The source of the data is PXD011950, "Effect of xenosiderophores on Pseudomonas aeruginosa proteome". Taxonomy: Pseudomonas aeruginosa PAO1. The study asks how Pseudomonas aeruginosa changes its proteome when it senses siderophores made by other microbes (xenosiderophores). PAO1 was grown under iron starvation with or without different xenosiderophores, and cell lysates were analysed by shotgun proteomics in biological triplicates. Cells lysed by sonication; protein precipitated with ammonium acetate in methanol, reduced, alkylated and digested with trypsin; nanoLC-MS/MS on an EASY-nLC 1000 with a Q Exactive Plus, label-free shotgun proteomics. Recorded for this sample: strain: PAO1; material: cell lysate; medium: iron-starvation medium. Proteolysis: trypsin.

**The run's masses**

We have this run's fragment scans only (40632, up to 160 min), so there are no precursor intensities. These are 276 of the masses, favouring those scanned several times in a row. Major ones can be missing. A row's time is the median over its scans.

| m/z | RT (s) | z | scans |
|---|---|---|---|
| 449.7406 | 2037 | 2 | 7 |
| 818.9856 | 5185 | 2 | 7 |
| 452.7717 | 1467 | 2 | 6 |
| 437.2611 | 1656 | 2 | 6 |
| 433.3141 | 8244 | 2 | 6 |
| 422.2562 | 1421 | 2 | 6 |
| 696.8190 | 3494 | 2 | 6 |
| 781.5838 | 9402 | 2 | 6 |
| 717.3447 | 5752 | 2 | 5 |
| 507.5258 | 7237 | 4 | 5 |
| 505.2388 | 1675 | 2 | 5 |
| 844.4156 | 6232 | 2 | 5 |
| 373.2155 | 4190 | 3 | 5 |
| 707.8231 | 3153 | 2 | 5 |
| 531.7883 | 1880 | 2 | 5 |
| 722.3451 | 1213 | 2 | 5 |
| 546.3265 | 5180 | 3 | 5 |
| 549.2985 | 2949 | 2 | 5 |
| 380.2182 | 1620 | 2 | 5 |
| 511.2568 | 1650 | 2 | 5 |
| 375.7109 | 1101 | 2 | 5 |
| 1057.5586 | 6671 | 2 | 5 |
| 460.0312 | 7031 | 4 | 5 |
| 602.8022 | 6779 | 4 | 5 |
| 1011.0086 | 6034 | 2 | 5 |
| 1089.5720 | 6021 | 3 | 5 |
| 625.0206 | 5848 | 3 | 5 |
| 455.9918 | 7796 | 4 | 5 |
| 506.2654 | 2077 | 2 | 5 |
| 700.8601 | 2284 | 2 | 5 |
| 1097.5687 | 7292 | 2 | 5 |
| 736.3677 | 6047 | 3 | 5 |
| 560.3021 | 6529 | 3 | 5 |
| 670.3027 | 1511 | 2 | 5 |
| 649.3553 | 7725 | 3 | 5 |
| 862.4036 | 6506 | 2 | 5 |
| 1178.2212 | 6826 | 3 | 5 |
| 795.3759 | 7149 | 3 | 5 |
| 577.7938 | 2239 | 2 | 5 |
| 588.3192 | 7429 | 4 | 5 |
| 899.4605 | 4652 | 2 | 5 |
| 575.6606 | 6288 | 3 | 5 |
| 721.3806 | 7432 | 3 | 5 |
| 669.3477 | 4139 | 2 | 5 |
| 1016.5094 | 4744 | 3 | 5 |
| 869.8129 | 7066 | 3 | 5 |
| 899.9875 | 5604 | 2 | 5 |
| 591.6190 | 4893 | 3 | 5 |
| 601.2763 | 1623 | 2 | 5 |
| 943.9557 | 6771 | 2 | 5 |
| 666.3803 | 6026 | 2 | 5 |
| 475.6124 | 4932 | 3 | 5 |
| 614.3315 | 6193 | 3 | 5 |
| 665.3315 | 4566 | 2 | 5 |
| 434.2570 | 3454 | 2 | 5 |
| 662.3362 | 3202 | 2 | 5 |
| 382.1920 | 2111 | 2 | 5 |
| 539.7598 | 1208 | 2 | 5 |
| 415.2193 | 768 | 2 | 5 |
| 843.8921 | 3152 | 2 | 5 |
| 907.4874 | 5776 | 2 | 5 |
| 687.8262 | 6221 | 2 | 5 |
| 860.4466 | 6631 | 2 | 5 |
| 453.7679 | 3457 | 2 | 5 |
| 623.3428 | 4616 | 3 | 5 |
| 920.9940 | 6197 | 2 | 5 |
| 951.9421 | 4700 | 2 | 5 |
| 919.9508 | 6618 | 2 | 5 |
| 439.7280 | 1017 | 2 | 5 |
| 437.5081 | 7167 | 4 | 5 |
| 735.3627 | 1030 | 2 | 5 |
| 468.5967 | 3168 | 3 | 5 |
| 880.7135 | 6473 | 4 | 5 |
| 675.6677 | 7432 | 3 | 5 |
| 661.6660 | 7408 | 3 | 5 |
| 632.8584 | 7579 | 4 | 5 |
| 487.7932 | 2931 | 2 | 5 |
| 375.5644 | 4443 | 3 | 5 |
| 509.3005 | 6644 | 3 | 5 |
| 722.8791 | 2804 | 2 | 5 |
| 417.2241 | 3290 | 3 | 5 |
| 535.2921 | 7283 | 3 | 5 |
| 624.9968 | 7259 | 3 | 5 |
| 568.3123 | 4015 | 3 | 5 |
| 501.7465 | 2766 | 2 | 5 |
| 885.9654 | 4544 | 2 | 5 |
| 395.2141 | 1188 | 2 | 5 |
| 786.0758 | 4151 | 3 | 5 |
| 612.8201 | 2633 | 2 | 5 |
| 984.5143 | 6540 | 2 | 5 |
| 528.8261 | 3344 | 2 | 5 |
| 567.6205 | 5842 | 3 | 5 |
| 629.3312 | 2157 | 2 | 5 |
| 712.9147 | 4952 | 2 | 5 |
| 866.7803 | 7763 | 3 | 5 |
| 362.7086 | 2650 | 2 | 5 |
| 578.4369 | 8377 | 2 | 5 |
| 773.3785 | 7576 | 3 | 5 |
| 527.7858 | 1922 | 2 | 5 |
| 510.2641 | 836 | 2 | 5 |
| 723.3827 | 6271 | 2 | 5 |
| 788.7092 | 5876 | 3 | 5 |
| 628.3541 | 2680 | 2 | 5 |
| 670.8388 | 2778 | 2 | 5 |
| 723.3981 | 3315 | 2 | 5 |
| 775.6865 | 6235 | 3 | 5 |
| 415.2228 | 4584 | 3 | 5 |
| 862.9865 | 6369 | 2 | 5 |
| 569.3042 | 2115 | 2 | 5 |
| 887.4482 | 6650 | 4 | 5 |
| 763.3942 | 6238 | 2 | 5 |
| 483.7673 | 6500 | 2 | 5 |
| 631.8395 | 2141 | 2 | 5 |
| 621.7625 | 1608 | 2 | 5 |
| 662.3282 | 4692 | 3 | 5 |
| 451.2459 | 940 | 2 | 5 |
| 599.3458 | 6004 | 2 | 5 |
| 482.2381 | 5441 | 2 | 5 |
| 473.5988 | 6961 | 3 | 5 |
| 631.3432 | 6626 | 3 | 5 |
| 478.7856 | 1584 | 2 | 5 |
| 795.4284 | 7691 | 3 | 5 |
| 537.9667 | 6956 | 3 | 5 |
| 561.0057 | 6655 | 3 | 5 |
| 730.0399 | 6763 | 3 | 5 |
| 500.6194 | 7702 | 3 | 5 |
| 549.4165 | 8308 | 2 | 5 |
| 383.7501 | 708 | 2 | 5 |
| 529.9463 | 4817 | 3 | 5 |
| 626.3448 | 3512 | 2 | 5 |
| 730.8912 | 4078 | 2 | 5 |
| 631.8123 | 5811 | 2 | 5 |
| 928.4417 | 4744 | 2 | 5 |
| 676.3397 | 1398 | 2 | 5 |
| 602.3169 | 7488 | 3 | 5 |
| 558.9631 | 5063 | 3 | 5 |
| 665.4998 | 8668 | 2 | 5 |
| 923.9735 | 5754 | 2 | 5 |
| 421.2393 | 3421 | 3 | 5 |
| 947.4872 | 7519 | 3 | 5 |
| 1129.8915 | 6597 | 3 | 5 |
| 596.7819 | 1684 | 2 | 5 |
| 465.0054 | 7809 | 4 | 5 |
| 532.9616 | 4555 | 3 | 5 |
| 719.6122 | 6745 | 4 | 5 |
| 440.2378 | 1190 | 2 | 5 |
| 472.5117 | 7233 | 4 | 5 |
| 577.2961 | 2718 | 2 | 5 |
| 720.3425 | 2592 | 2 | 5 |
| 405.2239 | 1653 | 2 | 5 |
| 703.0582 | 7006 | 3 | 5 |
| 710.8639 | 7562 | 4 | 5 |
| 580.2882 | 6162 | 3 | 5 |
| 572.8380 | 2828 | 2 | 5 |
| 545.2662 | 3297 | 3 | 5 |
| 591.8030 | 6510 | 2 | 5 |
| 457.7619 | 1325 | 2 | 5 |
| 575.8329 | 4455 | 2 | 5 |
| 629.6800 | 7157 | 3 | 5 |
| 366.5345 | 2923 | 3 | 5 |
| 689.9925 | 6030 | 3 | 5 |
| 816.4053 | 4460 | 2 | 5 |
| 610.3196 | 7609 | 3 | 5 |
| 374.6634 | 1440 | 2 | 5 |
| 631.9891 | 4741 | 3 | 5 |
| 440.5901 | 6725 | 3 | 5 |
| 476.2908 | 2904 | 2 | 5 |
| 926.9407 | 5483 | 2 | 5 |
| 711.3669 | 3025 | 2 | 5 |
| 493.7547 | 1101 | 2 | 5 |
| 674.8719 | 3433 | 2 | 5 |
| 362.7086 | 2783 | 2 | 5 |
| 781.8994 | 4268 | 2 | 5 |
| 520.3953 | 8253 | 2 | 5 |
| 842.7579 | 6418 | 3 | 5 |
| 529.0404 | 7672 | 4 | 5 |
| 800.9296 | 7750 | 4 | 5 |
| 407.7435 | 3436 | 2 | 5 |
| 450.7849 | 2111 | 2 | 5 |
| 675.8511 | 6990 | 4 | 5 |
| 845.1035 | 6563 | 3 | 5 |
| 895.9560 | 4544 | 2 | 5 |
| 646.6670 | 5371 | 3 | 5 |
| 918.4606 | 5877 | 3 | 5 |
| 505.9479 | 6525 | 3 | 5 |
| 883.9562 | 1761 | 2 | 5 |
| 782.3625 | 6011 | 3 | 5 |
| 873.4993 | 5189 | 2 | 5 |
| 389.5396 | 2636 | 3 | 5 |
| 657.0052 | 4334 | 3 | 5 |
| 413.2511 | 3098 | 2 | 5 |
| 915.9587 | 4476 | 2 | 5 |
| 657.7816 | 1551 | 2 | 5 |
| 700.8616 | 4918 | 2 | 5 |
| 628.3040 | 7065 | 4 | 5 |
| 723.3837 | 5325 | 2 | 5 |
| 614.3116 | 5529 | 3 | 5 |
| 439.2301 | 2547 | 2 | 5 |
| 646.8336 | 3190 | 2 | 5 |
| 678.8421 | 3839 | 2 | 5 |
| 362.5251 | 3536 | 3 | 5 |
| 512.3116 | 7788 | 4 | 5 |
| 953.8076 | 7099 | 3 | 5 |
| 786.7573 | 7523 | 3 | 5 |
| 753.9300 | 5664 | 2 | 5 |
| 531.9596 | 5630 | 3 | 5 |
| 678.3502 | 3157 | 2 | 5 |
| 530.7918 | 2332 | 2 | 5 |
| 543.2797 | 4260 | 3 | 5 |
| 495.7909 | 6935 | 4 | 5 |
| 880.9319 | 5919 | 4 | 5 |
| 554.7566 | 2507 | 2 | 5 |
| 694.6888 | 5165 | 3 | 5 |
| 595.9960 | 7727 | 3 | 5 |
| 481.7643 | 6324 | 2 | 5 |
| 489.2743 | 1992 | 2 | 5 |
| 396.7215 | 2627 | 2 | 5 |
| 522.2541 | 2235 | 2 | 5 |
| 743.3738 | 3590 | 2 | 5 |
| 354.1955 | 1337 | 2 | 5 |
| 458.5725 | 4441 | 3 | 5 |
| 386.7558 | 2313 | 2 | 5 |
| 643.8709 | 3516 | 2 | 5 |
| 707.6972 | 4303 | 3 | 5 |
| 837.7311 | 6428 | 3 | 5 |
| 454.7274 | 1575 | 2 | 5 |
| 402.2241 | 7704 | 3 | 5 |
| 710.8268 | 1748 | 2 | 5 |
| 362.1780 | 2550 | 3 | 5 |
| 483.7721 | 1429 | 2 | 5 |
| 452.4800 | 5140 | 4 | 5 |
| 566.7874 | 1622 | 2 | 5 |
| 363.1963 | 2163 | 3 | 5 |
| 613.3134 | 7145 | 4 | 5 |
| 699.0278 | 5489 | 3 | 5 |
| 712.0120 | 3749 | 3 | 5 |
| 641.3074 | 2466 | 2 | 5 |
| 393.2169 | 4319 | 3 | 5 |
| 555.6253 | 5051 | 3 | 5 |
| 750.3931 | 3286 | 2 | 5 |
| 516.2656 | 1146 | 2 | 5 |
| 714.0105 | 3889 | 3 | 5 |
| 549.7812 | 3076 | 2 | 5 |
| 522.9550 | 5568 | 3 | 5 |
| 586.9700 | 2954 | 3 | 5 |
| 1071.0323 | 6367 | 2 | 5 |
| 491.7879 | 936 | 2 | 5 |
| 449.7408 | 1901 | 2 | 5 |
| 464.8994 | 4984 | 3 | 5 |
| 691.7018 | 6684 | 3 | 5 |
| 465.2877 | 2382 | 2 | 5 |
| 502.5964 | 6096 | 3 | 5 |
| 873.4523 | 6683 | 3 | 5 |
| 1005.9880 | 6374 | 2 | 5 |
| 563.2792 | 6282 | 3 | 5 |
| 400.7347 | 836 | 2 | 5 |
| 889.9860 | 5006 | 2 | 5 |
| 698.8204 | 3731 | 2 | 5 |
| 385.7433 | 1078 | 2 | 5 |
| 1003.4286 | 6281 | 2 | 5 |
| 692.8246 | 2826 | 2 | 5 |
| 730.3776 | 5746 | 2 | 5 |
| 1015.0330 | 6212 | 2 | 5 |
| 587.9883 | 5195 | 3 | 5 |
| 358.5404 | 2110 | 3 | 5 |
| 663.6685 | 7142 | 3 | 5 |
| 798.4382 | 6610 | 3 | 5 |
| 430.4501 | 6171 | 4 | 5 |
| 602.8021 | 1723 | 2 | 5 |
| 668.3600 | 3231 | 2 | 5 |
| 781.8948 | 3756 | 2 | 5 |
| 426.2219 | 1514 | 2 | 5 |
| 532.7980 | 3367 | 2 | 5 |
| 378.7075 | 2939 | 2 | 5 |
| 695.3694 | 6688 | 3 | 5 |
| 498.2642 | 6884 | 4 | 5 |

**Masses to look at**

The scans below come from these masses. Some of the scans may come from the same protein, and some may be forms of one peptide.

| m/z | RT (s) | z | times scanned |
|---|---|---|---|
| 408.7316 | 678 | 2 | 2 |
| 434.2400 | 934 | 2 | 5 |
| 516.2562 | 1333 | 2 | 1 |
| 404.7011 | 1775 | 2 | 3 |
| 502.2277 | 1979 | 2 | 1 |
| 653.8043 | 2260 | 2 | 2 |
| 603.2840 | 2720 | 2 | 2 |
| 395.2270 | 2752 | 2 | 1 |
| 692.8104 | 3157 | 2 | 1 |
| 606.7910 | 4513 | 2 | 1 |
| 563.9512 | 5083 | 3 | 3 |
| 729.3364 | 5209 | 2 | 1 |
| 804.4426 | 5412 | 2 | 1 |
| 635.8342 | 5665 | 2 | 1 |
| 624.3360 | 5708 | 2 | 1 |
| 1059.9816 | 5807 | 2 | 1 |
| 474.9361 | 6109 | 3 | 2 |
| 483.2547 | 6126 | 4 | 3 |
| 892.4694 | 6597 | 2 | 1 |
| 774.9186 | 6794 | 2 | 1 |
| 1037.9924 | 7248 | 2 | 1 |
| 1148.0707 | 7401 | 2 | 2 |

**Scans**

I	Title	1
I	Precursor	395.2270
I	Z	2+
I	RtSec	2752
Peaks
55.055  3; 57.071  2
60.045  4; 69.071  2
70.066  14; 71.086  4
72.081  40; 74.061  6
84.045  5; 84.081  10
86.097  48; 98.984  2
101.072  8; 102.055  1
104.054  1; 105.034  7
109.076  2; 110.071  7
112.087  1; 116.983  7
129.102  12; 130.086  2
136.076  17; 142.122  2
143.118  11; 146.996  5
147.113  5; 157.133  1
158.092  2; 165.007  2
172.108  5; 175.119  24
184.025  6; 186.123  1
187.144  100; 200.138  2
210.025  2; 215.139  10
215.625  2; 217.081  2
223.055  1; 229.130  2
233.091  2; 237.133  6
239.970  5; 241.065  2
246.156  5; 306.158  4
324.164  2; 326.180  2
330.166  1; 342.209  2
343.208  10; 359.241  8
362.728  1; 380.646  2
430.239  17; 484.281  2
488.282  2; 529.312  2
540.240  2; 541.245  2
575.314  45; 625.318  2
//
Matched peaks:
  175.119 y1
  246.156 y2
  359.241 y3
  488.282 y4
  575.314 y5
  215.139 b2
  158.092 y1-NH3
  229.130 y2-NH3
  342.209 y3-NH3
  74.061 a1
  187.144 a2
  217.081 internal SE
  330.166 internal ISE
  60.045 immonium S
  84.045 immonium E-H2O
  86.097 immonium L/I
  102.055 immonium E
  112.087 immonium R-NH3
Candidate peptides:
* TISELAR (good)
Source protein: ATP-grasp domain-containing protein (PA1944, Q9I2G0)
Apparently also in the isolation window: VHSSELVSPAR (3+), giving b2 237.133, b3 324.164, y3 343.208, y4 430.239, y5 529.312, b5 540.240

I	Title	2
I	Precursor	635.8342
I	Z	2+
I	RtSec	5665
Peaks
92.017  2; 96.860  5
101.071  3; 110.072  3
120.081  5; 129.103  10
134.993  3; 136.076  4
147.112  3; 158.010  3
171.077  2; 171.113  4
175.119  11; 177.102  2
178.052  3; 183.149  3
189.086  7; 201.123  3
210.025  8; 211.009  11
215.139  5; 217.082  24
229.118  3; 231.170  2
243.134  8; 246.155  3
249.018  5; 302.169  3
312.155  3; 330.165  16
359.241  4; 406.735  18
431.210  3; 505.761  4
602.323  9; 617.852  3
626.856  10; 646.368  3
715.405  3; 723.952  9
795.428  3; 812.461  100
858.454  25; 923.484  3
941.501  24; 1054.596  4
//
Matched peaks:
  175.119 y1
  246.155 y2
  359.241 y3
  602.323 y5
  715.405 y6
  812.461 y7
  406.735 y7^2
  941.501 y8
  1054.596 y9
  217.082 b2
  330.165 b3
  795.428 y7-NH3
  923.484 y8-H2O
  312.155 b3-H2O
  189.086 a2
  302.169 a3
  201.123 internal DI-CO
  215.139 internal IE-CO
  229.118 internal DI
  243.134 internal IE
  101.071 immonium Q
Candidate peptides:
* TDIEPLQDLAR (firm)
Source protein: ATP-grasp domain-containing protein (PA1944, Q9I2G0)

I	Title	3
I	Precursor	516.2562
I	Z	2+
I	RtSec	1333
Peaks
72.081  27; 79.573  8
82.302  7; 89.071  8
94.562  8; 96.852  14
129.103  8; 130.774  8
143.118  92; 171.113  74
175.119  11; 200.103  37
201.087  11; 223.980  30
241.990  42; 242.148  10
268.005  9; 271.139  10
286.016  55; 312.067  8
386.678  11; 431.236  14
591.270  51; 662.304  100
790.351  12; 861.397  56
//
Matched peaks:
  175.119 y1
  431.236 y4
  591.270 y5
  662.304 y6
  790.351 y7
  861.397 y8
  171.113 b2
  242.148 b3
  143.118 a2
  200.103 internal AQ
  271.139 internal AQA
  72.081 immonium V
Candidate peptides:
* AVAQAC[Carbamidomethyl]AANR (firm)
Source protein: HTH araC/xylS-type domain-containing protein (ALP65_04232, A0A3M5ELD8)

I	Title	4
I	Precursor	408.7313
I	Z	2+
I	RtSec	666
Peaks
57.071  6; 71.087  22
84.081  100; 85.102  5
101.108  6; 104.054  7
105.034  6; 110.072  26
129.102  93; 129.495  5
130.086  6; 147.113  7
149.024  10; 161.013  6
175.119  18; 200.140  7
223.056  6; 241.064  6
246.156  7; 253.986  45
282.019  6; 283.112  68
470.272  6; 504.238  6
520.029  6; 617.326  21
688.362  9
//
Matched peaks:
  175.119 y1
  246.156 y2
  504.238 y4
  617.326 y5
  688.362 y6
  200.140 b2
  101.108 a1
  84.081 immonium K-NH3
Candidate peptides:
* KAIEEAR (good)
Source protein: Phosphoserine aminotransferase (serC, Q9HZ66)

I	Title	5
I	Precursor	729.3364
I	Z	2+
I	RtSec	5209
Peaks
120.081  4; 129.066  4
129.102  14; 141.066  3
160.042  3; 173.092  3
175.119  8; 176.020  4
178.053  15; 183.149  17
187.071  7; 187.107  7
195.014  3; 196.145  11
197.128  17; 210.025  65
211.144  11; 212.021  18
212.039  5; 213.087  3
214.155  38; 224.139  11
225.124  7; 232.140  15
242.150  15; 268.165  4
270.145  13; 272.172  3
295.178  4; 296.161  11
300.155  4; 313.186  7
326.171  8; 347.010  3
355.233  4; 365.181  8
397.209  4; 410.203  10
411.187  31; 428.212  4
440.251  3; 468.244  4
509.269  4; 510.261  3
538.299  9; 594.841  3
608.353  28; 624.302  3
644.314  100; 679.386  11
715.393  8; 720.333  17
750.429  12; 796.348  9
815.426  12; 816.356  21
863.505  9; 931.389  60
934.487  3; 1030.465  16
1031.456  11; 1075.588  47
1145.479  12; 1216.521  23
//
Matched peaks:
  175.119 y1
  232.140 y2
  644.314 y5
  816.356 y7
  931.389 y8
  1030.465 y9
  1145.479 y10
  1216.521 y11
  242.150 b2
  313.186 b3
  428.212 b4
  224.139 b2-H2O
  225.124 b2-NH3
  295.178 b3-H2O
  296.161 b3-NH3
  410.203 b4-H2O
  411.187 b4-NH3
  509.269 b5-H2O
  624.302 b6-H2O
  796.348 b8-H2O
  214.155 a2
  720.333 prec-H2O^2
  187.071 internal AD
  213.087 internal DP
  300.155 internal LAD
Candidate peptides:
* QLADVN[Deamidated]GDPWEGR (firm)
Source protein: Cytochrome bo(3) ubiquinol oxidase subunit 1 (cyoB, Q9I426)

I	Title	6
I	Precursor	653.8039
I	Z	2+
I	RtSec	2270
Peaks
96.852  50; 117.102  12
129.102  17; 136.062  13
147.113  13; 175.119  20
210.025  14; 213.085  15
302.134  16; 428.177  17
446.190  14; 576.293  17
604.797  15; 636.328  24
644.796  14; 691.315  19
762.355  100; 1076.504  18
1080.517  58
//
Matched peaks:
  175.119 y1
  576.293 y4
  691.315 y5
  762.355 y6
  1076.504 y9
  446.190 b4
  213.085 b2-H2O
  428.177 b4-H2O
  644.796 prec-H2O^2
Candidate peptides:
* ETTNVADHTYR (firm)
Source protein: ATP-grasp domain-containing protein (PA1944, Q9I2G0)

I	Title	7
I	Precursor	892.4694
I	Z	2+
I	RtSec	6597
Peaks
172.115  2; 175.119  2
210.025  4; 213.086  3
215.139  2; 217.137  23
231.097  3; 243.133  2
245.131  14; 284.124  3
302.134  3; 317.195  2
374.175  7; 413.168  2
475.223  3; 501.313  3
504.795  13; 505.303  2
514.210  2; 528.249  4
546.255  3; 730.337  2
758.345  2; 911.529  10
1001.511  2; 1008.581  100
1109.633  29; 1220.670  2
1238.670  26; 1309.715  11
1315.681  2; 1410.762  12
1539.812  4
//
Matched peaks:
  175.119 y1
  317.195 y3
  501.313 y5
  911.529 y9
  1008.581 y10
  504.795 y10^2
  1109.633 y11
  1238.670 y12
  1309.715 y13
  1410.762 y14
  1539.812 y15
  245.131 b2
  374.175 b3
  475.223 b4
  546.255 b5
  1220.670 y12-H2O
  528.249 b5-H2O
  758.345 b7-H2O
  217.137 a2
  213.086 internal ET-H2O
  215.139 internal IE-CO
  231.097 internal ET
  243.133 internal IE
  284.124 internal ETA-H2O
  302.134 internal ETA
Candidate peptides:
* MIETAETPPALEALAAR (firm)
Source protein: HTH araC/xylS-type domain-containing protein (ALP65_04232, A0A3M5ELD8)

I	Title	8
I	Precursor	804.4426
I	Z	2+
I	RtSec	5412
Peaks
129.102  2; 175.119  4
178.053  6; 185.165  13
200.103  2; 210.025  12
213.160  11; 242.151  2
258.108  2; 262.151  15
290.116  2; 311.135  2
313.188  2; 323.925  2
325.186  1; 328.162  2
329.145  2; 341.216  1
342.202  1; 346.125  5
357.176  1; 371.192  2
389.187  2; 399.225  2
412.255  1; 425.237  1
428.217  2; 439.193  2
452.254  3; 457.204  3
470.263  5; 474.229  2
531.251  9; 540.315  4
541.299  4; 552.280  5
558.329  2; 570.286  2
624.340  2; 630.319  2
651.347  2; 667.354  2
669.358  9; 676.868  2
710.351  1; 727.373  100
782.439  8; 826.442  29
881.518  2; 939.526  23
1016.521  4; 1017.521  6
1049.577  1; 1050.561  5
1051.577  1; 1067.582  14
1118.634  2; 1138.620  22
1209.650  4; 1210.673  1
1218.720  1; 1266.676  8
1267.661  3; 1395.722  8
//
Matched peaks:
  175.119 y1
  262.151 y2
  474.229 y4
  531.251 y5
  630.319 y6
  727.373 y7
  826.442 y8
  939.526 y9
  1067.582 y10
  1138.620 y11
  1209.650 y12
  1266.676 y13
  1395.722 y14
  213.160 b2
  342.202 b3
  399.225 b4
  470.263 b5
  541.299 b6
  669.358 b7
  782.439 b8
  881.518 b9
  457.204 y4-NH3
  710.351 y7-NH3
  1049.577 y10-H2O
  1050.561 y10-NH3
  452.254 b5-H2O
  651.347 b7-H2O
  185.165 a2
  200.103 internal AQ
  242.151 internal QL
  258.108 internal EGA
  313.188 internal AQL
  328.162 internal GAAQ
  329.145 internal EGAA
  341.216 internal QLV
  357.176 internal VEGA
  412.255 internal AQLV
Candidate peptides:
* LVEGAAQLVPVGPDSR (firm)
Source protein: Aminotransferase (PA4722, Q9HV76)

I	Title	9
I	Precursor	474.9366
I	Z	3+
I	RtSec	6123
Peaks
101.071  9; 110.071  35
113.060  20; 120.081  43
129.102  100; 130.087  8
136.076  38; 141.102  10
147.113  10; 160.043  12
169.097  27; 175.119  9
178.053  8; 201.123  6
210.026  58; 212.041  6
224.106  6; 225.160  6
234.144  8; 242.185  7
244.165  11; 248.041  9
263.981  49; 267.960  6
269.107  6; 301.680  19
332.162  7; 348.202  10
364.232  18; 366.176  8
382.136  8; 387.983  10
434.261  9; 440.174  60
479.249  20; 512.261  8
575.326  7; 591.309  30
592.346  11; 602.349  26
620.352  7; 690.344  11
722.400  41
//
Matched peaks:
  147.113 y1
  244.165 y2
  512.261 y4
  722.400 y6
  591.309 y10^2
  242.185 b2
  129.102 y1-H2O
  130.087 y1-NH3
  225.160 b2-NH3
  332.162 internal PAY
  348.202 internal PIH
  101.071 immonium Q
  110.071 immonium H
  136.076 immonium Y
Candidate peptides:
* KLPAYQPIHMPK (good)
Source protein: Cytochrome bo(3) ubiquinol oxidase subunit 1 (cyoB, Q9I426)

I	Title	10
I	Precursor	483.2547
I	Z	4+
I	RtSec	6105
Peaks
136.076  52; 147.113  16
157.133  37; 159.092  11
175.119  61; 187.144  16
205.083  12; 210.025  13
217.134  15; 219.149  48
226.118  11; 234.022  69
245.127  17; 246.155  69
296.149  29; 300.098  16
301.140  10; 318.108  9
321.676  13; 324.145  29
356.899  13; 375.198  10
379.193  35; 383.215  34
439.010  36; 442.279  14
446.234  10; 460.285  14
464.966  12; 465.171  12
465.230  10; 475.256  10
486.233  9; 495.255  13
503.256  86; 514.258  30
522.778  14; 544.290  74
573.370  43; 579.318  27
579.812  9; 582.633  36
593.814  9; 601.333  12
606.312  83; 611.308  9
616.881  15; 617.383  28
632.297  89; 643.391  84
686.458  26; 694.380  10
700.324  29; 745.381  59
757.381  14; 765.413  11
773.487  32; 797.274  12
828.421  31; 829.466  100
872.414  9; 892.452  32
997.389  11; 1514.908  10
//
Matched peaks:
  175.119 y1
  246.155 y2
  375.198 y3
  446.234 y4
  503.256 y5
  632.297 y6
  745.381 y7
  892.452 y8
  495.255 y9^2
  544.290 y14^3
  582.633 y15^3
  606.312 y16^3
  486.233 y5-NH3
  157.133 a2
  514.258 internal DERL
Candidate peptides:
* LADERLDKPFLEGAEAR (firm)
Source protein: Phosphoserine aminotransferase (serC, Q9HZ66)

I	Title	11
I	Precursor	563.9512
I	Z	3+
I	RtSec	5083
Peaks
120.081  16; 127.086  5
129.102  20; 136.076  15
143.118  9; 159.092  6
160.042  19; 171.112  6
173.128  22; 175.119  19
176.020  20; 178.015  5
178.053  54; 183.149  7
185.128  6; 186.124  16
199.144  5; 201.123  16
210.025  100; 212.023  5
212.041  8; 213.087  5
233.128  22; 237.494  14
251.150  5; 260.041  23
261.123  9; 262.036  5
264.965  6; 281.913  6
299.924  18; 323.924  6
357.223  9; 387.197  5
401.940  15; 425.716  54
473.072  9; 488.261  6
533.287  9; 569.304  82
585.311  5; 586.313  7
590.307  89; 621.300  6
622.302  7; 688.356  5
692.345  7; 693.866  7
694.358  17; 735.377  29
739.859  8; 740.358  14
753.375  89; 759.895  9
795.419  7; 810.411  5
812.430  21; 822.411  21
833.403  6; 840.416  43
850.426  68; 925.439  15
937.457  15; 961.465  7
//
Matched peaks: none
Candidate peptides: no reliable match

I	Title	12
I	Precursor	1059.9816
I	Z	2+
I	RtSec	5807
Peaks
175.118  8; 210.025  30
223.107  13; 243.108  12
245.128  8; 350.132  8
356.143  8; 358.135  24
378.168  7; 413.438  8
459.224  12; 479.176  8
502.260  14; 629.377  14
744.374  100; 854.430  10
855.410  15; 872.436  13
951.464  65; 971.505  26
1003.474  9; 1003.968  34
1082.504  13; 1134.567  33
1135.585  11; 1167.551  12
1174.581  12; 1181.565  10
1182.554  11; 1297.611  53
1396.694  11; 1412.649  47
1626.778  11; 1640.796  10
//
Matched peaks:
  744.374 y6
  872.436 y7
  971.505 y8
  1134.567 y9
  1297.611 y10
  1412.649 y11
  1626.778 y13
  854.430 y7-H2O
  855.410 y7-NH3
  223.107 a2
  243.108 internal NQ
  356.143 internal PEE
  358.135 internal NQD
  378.168 internal VDY
Candidate peptides:
* SYNQDVDYYVQPEEIEK (good)
Source protein: Cytochrome bo(3) ubiquinol oxidase subunit 1 (cyoB, Q9I426)
Apparently also in the isolation window: YADEPFVDVMPAGSHPETR (2+), giving y1 175.118, b3 350.132, b4 479.176, y4 502.260, y9 951.464, y10 1082.504, y11 1181.565

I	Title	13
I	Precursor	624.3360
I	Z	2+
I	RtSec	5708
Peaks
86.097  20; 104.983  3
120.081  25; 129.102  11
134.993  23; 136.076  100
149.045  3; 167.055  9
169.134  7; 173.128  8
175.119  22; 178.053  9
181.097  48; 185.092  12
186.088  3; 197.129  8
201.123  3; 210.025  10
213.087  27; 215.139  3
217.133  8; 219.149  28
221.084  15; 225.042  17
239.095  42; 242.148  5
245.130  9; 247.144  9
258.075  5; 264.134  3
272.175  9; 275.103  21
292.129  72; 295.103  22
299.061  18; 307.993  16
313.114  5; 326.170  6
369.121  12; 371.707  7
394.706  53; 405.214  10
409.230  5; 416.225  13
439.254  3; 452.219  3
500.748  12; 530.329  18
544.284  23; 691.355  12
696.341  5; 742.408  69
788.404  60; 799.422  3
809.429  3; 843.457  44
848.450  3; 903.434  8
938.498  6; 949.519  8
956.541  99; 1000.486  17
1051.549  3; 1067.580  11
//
Matched peaks:
  175.119 y1
  530.329 y4
  742.408 y6
  371.707 y6^2
  843.457 y7
  956.541 y8
  292.129 b2
  405.214 b3
  1067.580 y9-NH3
  275.103 b2-NH3
  264.134 a2
  185.092 internal PD-CO
  197.129 internal LT-H2O
  213.087 internal PD
  215.139 internal LT
  242.148 internal QL
  326.170 internal PDL
  439.254 internal PDLI
  86.097 immonium L/I
  136.076 immonium Y
Candidate peptides:
* YQLTPDLIER (firm)
Source protein: Aminotransferase (PA4722, Q9HV76)
Apparently also in the isolation window: FVPDPFGAPGSR (2+), giving b2 247.144, y4 416.225, y6 544.284, y7 691.355, y8 788.404, y9 903.434, y10 1000.486

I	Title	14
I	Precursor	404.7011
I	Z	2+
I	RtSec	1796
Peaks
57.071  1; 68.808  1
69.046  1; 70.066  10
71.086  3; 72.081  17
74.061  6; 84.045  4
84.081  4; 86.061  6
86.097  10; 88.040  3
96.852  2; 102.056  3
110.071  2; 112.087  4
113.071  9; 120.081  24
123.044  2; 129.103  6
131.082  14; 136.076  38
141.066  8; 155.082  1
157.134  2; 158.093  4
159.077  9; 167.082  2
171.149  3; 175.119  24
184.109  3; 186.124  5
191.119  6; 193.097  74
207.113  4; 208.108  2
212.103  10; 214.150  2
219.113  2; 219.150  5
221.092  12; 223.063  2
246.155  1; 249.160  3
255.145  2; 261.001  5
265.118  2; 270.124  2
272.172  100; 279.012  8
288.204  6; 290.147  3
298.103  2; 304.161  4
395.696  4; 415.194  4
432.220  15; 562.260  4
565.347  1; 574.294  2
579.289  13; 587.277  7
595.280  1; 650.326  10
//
Matched peaks:
  175.119 y1
  304.161 y2
  432.220 y3
  579.289 y4
  290.147 y4^2
  650.326 y5
  159.077 b2
  158.093 y1-NH3
  415.194 y3-NH3
  562.260 y4-NH3
  141.066 b2-H2O
  212.103 b3-H2O
  131.082 a2
  395.696 prec-H2O^2
  74.061 immonium T
  84.045 immonium E-H2O
  102.056 immonium E
  112.087 immonium R-NH3
  120.081 immonium F
Candidate peptides:
* GTAFQER (firm)
Source protein: HTH araC/xylS-type domain-containing protein (ALP65_04232, A0A3M5ELD8)

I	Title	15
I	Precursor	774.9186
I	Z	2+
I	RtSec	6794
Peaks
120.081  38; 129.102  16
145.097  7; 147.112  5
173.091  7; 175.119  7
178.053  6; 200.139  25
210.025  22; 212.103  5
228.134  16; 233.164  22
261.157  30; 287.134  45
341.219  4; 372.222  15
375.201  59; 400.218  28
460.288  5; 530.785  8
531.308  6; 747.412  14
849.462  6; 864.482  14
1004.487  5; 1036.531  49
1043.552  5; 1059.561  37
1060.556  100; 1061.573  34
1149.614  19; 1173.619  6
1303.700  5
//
Matched peaks:
  147.112 y1
  531.308 y5
  864.482 y8
  1036.531 y10
  1149.614 y11
  173.091 b2
  287.134 b3
  400.218 b4
  129.102 y1-H2O
  145.097 a2
  372.222 a4
  341.219 internal NLI
Candidate peptides:
* TANLIGDGLYGVDLK (firm)
Source protein: ATP-grasp domain-containing protein (PA1944, Q9I2G0)

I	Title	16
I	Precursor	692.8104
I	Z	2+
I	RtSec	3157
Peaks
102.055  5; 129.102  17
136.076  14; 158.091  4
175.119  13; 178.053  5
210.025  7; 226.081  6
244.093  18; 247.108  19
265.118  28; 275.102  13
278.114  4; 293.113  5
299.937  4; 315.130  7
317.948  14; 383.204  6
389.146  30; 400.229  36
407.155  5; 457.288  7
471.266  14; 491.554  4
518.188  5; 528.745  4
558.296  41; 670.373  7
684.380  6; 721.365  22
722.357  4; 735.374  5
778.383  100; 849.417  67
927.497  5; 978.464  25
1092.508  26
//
Matched peaks:
  175.119 y1
  400.229 y3
  471.266 y4
  558.296 y5
  721.365 y6
  778.383 y7
  849.417 y8
  978.464 y9
  1092.508 y10
  293.113 b2
  407.155 b3
  158.091 y1-NH3
  383.204 y3-NH3
  275.102 b2-H2O
  389.146 b3-H2O
  518.188 b4-H2O
  102.055 a1
  265.118 a2
  226.081 internal NE-H2O
  244.093 internal NE
  278.114 internal YN
  315.130 internal NEA
  136.076 immonium Y
Candidate peptides:
* EYNEAGYSAPQR (firm)
Source protein: TIGR02281 family clan AA aspartic protease (PA4048, Q9HWY0)

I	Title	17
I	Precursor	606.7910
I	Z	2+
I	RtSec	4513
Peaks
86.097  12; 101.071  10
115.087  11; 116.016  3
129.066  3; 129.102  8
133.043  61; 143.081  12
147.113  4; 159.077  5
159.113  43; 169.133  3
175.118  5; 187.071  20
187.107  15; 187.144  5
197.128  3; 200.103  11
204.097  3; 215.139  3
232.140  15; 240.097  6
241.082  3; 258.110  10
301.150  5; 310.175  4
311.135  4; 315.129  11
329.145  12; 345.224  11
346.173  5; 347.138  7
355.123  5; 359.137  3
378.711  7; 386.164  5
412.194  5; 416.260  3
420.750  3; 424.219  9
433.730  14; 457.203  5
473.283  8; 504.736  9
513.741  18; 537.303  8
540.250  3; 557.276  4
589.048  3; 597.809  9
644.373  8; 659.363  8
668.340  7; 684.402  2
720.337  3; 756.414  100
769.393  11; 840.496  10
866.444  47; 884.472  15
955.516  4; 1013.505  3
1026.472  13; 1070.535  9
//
Matched peaks:
  147.113 y1
  310.175 y2
  424.219 y3
  537.303 y4
  668.340 y5
  769.393 y6
  866.444 y7
  1026.472 y8
  513.741 y8^2
  187.107 b2
  347.138 b3
  129.102 y1-H2O
  504.736 y8-H2O^2
  159.113 a2
  359.137 internal C[Carbamidomethyl]PT
  557.276 internal PTMLN
  720.337 internal PTMLNY
  86.097 immonium L/I
  133.043 immonium C(cam)
Candidate peptides:
* SVC[Carbamidomethyl]PTMLNYK (firm)
Source protein: Phosphoserine aminotransferase (serC, Q9HZ66)
Apparently also in the isolation window: AAGEQPWQIGR (2+), giving b2 143.081, y1 175.118, b3 200.103, y2 232.140, b4 329.145, y3 345.224, b5 457.203, y4 473.283, y5 659.363, y6 756.414, y7 884.472, y9 1070.535

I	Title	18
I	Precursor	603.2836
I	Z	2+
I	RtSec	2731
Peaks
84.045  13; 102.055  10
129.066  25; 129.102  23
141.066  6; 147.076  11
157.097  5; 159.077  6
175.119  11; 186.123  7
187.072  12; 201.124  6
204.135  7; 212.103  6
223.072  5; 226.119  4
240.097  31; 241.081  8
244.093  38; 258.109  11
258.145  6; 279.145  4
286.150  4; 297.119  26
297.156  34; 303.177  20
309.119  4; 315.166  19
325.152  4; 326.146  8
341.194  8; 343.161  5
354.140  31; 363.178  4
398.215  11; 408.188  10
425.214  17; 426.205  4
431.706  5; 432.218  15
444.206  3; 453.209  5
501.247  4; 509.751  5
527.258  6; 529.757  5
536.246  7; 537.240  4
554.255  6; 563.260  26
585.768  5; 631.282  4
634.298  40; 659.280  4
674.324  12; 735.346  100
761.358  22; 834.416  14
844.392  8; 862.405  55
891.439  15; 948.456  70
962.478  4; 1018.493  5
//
Matched peaks:
  175.119 y1
  303.177 y2
  432.218 y3
  563.260 y4
  634.298 y5
  735.346 y6
  834.416 y7
  891.439 y8
  948.456 y9
  258.109 b2
  286.150 y2-NH3
  529.757 y10-H2O^2
  240.097 b2-H2O
  241.081 b2-NH3
  297.119 b3-H2O
  354.140 b4-H2O
  453.209 b5-H2O
  554.255 b6-H2O
  102.055 a1
  129.102 internal GV-CO
  157.097 internal GV
  201.124 internal VT
  258.145 internal GVT
  315.166 internal GGVT
  84.045 immonium E-H2O
Candidate peptides:
* EQGGVTAMEQR (firm)
Source protein: Phosphoserine aminotransferase (serC, Q9HZ66)

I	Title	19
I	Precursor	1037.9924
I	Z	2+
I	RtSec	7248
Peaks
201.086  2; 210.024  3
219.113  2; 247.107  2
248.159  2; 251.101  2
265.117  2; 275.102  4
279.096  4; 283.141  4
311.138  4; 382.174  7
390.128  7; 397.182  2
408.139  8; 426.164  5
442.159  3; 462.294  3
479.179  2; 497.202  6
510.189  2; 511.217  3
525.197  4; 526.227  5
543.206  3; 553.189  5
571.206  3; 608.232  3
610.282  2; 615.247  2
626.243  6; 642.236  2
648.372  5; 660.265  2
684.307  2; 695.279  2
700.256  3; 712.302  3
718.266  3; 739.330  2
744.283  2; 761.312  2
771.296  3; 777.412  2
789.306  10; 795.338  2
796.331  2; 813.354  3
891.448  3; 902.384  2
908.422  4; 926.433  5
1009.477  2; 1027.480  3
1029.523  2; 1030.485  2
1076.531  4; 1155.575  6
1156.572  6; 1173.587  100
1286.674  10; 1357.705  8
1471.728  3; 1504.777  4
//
Matched peaks:
  248.159 y2
  462.294 y4
  648.372 y5
  777.412 y6
  891.448 y7
  1076.531 y9
  1173.587 y10
  1286.674 y11
  1357.705 y12
  1504.777 y13
  408.139 b3
  571.206 b4
  718.266 b5
  789.306 b6
  902.384 b7
  1155.575 y10-H2O
  1156.572 y10-NH3
  275.102 b2-H2O
  390.128 b3-H2O
  553.189 b4-H2O
  700.256 b5-H2O
  771.296 b6-H2O
  265.117 a2
  543.206 a4
  761.312 a6
  219.113 internal FA
  251.101 internal YD-CO
  279.096 internal YD
  283.141 internal PGQ
  311.138 internal YF
  382.174 internal YFA
  397.182 internal PGQN
  426.164 internal DYF
  442.159 internal YDY
  497.202 internal DYFA
  526.227 internal PGQNE
  712.302 internal PGQNEW
Candidate peptides:
* EYDYFAIPGQNEWTLTK (firm)
Source protein: Phosphoserine aminotransferase (serC, Q9HZ66)

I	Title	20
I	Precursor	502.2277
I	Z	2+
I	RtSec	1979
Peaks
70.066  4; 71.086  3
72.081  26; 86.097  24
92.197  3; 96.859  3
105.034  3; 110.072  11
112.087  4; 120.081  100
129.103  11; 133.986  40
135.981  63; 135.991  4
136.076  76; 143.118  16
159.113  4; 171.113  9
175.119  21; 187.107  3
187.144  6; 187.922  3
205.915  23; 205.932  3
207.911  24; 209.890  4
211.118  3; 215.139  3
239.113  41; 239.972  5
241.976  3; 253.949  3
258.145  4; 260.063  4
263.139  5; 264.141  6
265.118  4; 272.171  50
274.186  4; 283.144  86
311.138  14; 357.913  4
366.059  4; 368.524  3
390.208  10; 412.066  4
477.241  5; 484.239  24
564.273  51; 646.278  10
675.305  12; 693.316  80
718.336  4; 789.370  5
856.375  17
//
Matched peaks:
  175.119 y1
  390.208 y3
  477.241 y4
  564.273 y5
  693.316 y6
  856.375 y7
  311.138 b2
  675.305 y6-H2O
  283.144 a2
  112.087 immonium R-NH3
  120.081 immonium F
  136.076 immonium Y
Candidate peptides:
* FYESSSQR (firm)
Source protein: HTH araC/xylS-type domain-containing protein (ALP65_04232, A0A3M5ELD8)

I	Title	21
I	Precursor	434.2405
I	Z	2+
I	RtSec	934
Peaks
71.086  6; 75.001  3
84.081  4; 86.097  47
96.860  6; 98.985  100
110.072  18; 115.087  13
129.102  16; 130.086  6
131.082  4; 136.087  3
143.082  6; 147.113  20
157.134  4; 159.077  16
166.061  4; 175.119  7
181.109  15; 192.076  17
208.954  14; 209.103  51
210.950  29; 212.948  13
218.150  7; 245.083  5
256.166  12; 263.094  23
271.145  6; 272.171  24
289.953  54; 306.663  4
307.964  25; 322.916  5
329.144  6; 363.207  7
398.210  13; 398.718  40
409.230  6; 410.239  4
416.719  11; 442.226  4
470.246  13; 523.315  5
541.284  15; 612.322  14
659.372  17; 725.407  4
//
Matched peaks:
  175.119 y1
  470.246 y4
  541.284 y5
  271.145 y5^2
  612.322 y6
  306.663 y6^2
  725.407 y7
  363.207 y7^2
  143.082 b2
  256.166 b3
  115.087 a2
  86.097 immonium L/I
  110.072 immonium H
Candidate peptides:
* AALAAGHTR (good)
Source protein: Aminotransferase (PA4722, Q9HV76)

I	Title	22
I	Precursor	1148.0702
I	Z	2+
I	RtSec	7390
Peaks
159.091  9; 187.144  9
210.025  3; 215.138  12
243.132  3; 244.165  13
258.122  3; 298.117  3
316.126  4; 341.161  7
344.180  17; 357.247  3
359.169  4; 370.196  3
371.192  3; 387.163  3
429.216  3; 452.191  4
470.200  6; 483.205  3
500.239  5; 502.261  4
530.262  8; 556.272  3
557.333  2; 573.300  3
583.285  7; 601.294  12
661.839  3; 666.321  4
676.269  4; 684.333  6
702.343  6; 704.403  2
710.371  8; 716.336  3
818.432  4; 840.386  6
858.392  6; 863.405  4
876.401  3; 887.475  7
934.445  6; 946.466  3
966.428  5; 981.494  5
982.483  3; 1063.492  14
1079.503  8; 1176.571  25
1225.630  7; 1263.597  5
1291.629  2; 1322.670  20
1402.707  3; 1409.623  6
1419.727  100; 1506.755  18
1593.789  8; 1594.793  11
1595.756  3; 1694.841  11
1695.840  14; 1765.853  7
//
Matched peaks:
  244.165 y2
  357.247 y3
  557.333 y5
  704.403 y6
  818.432 y7
  981.494 y8
  1225.630 y10
  1322.670 y11
  661.839 y11^2
  1419.727 y12
  710.371 y12^2
  1506.755 y13
  1593.789 y14
  1694.841 y15
  1765.853 y16
  215.138 b2
  344.180 b3
  530.262 b4
  601.294 b5
  702.343 b6
  876.401 b8
  1402.707 y12-NH3
  583.285 b5-H2O
  684.333 b6-H2O
  858.392 b8-H2O
  187.144 a2
  502.261 a4
  573.300 a5
  243.132 internal LE
  258.122 internal WA
  298.117 internal EW-H2O
  316.126 internal EW
  341.161 internal WAT-H2O
  359.169 internal WAT
  387.163 internal EWA
  716.336 internal PPPFYN
  159.091 immonium W
  1594.793 y14+i
  1695.840 y15+i
Candidate peptides:
* TLEWATSSPPPFYNFAELPK (firm)
Source protein: Cytochrome bo(3) ubiquinol oxidase subunit 1 (cyoB, Q9I426)

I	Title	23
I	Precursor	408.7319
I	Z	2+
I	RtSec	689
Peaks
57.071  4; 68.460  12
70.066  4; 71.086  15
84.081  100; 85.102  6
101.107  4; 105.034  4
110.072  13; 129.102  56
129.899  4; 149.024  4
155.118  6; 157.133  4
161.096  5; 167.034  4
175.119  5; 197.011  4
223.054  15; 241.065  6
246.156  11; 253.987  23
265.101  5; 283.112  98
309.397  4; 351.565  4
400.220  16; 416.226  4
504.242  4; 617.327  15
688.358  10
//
Same precursor as scan 4 and at about the same time. Recurring here: that scan's y1, y2, y4, y5 and y6.
Matched peaks:
  175.119 y1
  246.156 y2
  504.242 y4
  617.327 y5
  688.358 y6
  101.107 a1
  400.220 prec-NH3^2
  84.081 immonium K-NH3
Candidate peptides:
* KAIEEAR (good)
Source protein: Phosphoserine aminotransferase (serC, Q9HZ66)

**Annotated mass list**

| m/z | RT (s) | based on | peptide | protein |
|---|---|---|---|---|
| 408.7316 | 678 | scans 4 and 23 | KAIEEAR | serC |
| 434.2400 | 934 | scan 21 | AALAAGHTR | Aminotransferase (Q9HV76) |
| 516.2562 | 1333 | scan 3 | AVAQAC[Carbamidomethyl]AANR | HTH araC/xylS-type domain-containing protein (A0A3M5ELD8) |
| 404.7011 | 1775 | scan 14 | GTAFQER | HTH araC/xylS-type domain-containing protein (A0A3M5ELD8) |
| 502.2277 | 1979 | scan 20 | FYESSSQR | HTH araC/xylS-type domain-containing protein (A0A3M5ELD8) |
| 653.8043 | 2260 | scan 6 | ETTNVADHTYR | ATP-grasp domain-containing protein (Q9I2G0) |
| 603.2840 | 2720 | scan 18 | EQGGVTAMEQR | serC |
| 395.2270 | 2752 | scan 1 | TISELAR | ATP-grasp domain-containing protein (Q9I2G0) |
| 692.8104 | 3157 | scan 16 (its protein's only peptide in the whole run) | EYNEAGYSAPQR | TIGR02281 family clan AA aspartic protease (Q9HWY0) (rests on one peptide) |
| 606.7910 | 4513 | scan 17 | SVC[Carbamidomethyl]PTMLNYK | serC |
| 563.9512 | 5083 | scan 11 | no label | - |
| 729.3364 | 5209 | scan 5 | QLADVN[Deamidated]GDPWEGR | cyoB |
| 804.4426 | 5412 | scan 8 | LVEGAAQLVPVGPDSR | Aminotransferase (Q9HV76) |
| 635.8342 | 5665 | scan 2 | TDIEPLQDLAR | ATP-grasp domain-containing protein (Q9I2G0) |
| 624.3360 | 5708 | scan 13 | YQLTPDLIER | Aminotransferase (Q9HV76) |
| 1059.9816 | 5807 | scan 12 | SYNQDVDYYVQPEEIEK | cyoB |
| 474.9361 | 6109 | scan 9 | KLPAYQPIHMPK | cyoB |
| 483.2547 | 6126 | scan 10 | LADERLDKPFLEGAEAR | serC |
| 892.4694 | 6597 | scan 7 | MIETAETPPALEALAAR | HTH araC/xylS-type domain-containing protein (A0A3M5ELD8) |
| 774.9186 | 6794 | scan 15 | TANLIGDGLYGVDLK | ATP-grasp domain-containing protein (Q9I2G0) |
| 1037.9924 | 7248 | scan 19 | EYDYFAIPGQNEWTLTK | serC |
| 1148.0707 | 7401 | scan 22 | TLEWATSSPPPFYNFAELPK | cyoB |

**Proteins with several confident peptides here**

- Scans 1, 2, 6 and 15: 4 peptides of ATP-grasp domain-containing protein (PA1944, Q9I2G0). These scans cover residues 77-83, 122-132, 252-262 and 431-445 of its 495 residues.
- Scans 3, 7, 14 and 20: 4 peptides of HTH araC/xylS-type domain-containing protein (ALP65_04232, A0A3M5ELD8). These scans cover residues 107-123, 181-188, 284-290 and 321-330 of its 367 residues.
- Scans 4, 10, 17, 18, 19 and 23: 5 peptides of Phosphoserine aminotransferase (serC, Q9HZ66). These scans cover residues 106-112, 125-141, 219-228, 257-267 and 303-319 of its 361 residues.
- Scans 5, 9, 12 and 22: 4 peptides of Cytochrome bo(3) ubiquinol oxidase subunit 1 (cyoB, Q9I426). These scans cover residues 525-557, 576-587 and 629-645 of its 658 residues.
- Scans 8, 13 and 21: 3 peptides of Aminotransferase (PA4722, Q9HV76). These scans cover residues 56-64 and 135-160 of its 390 residues.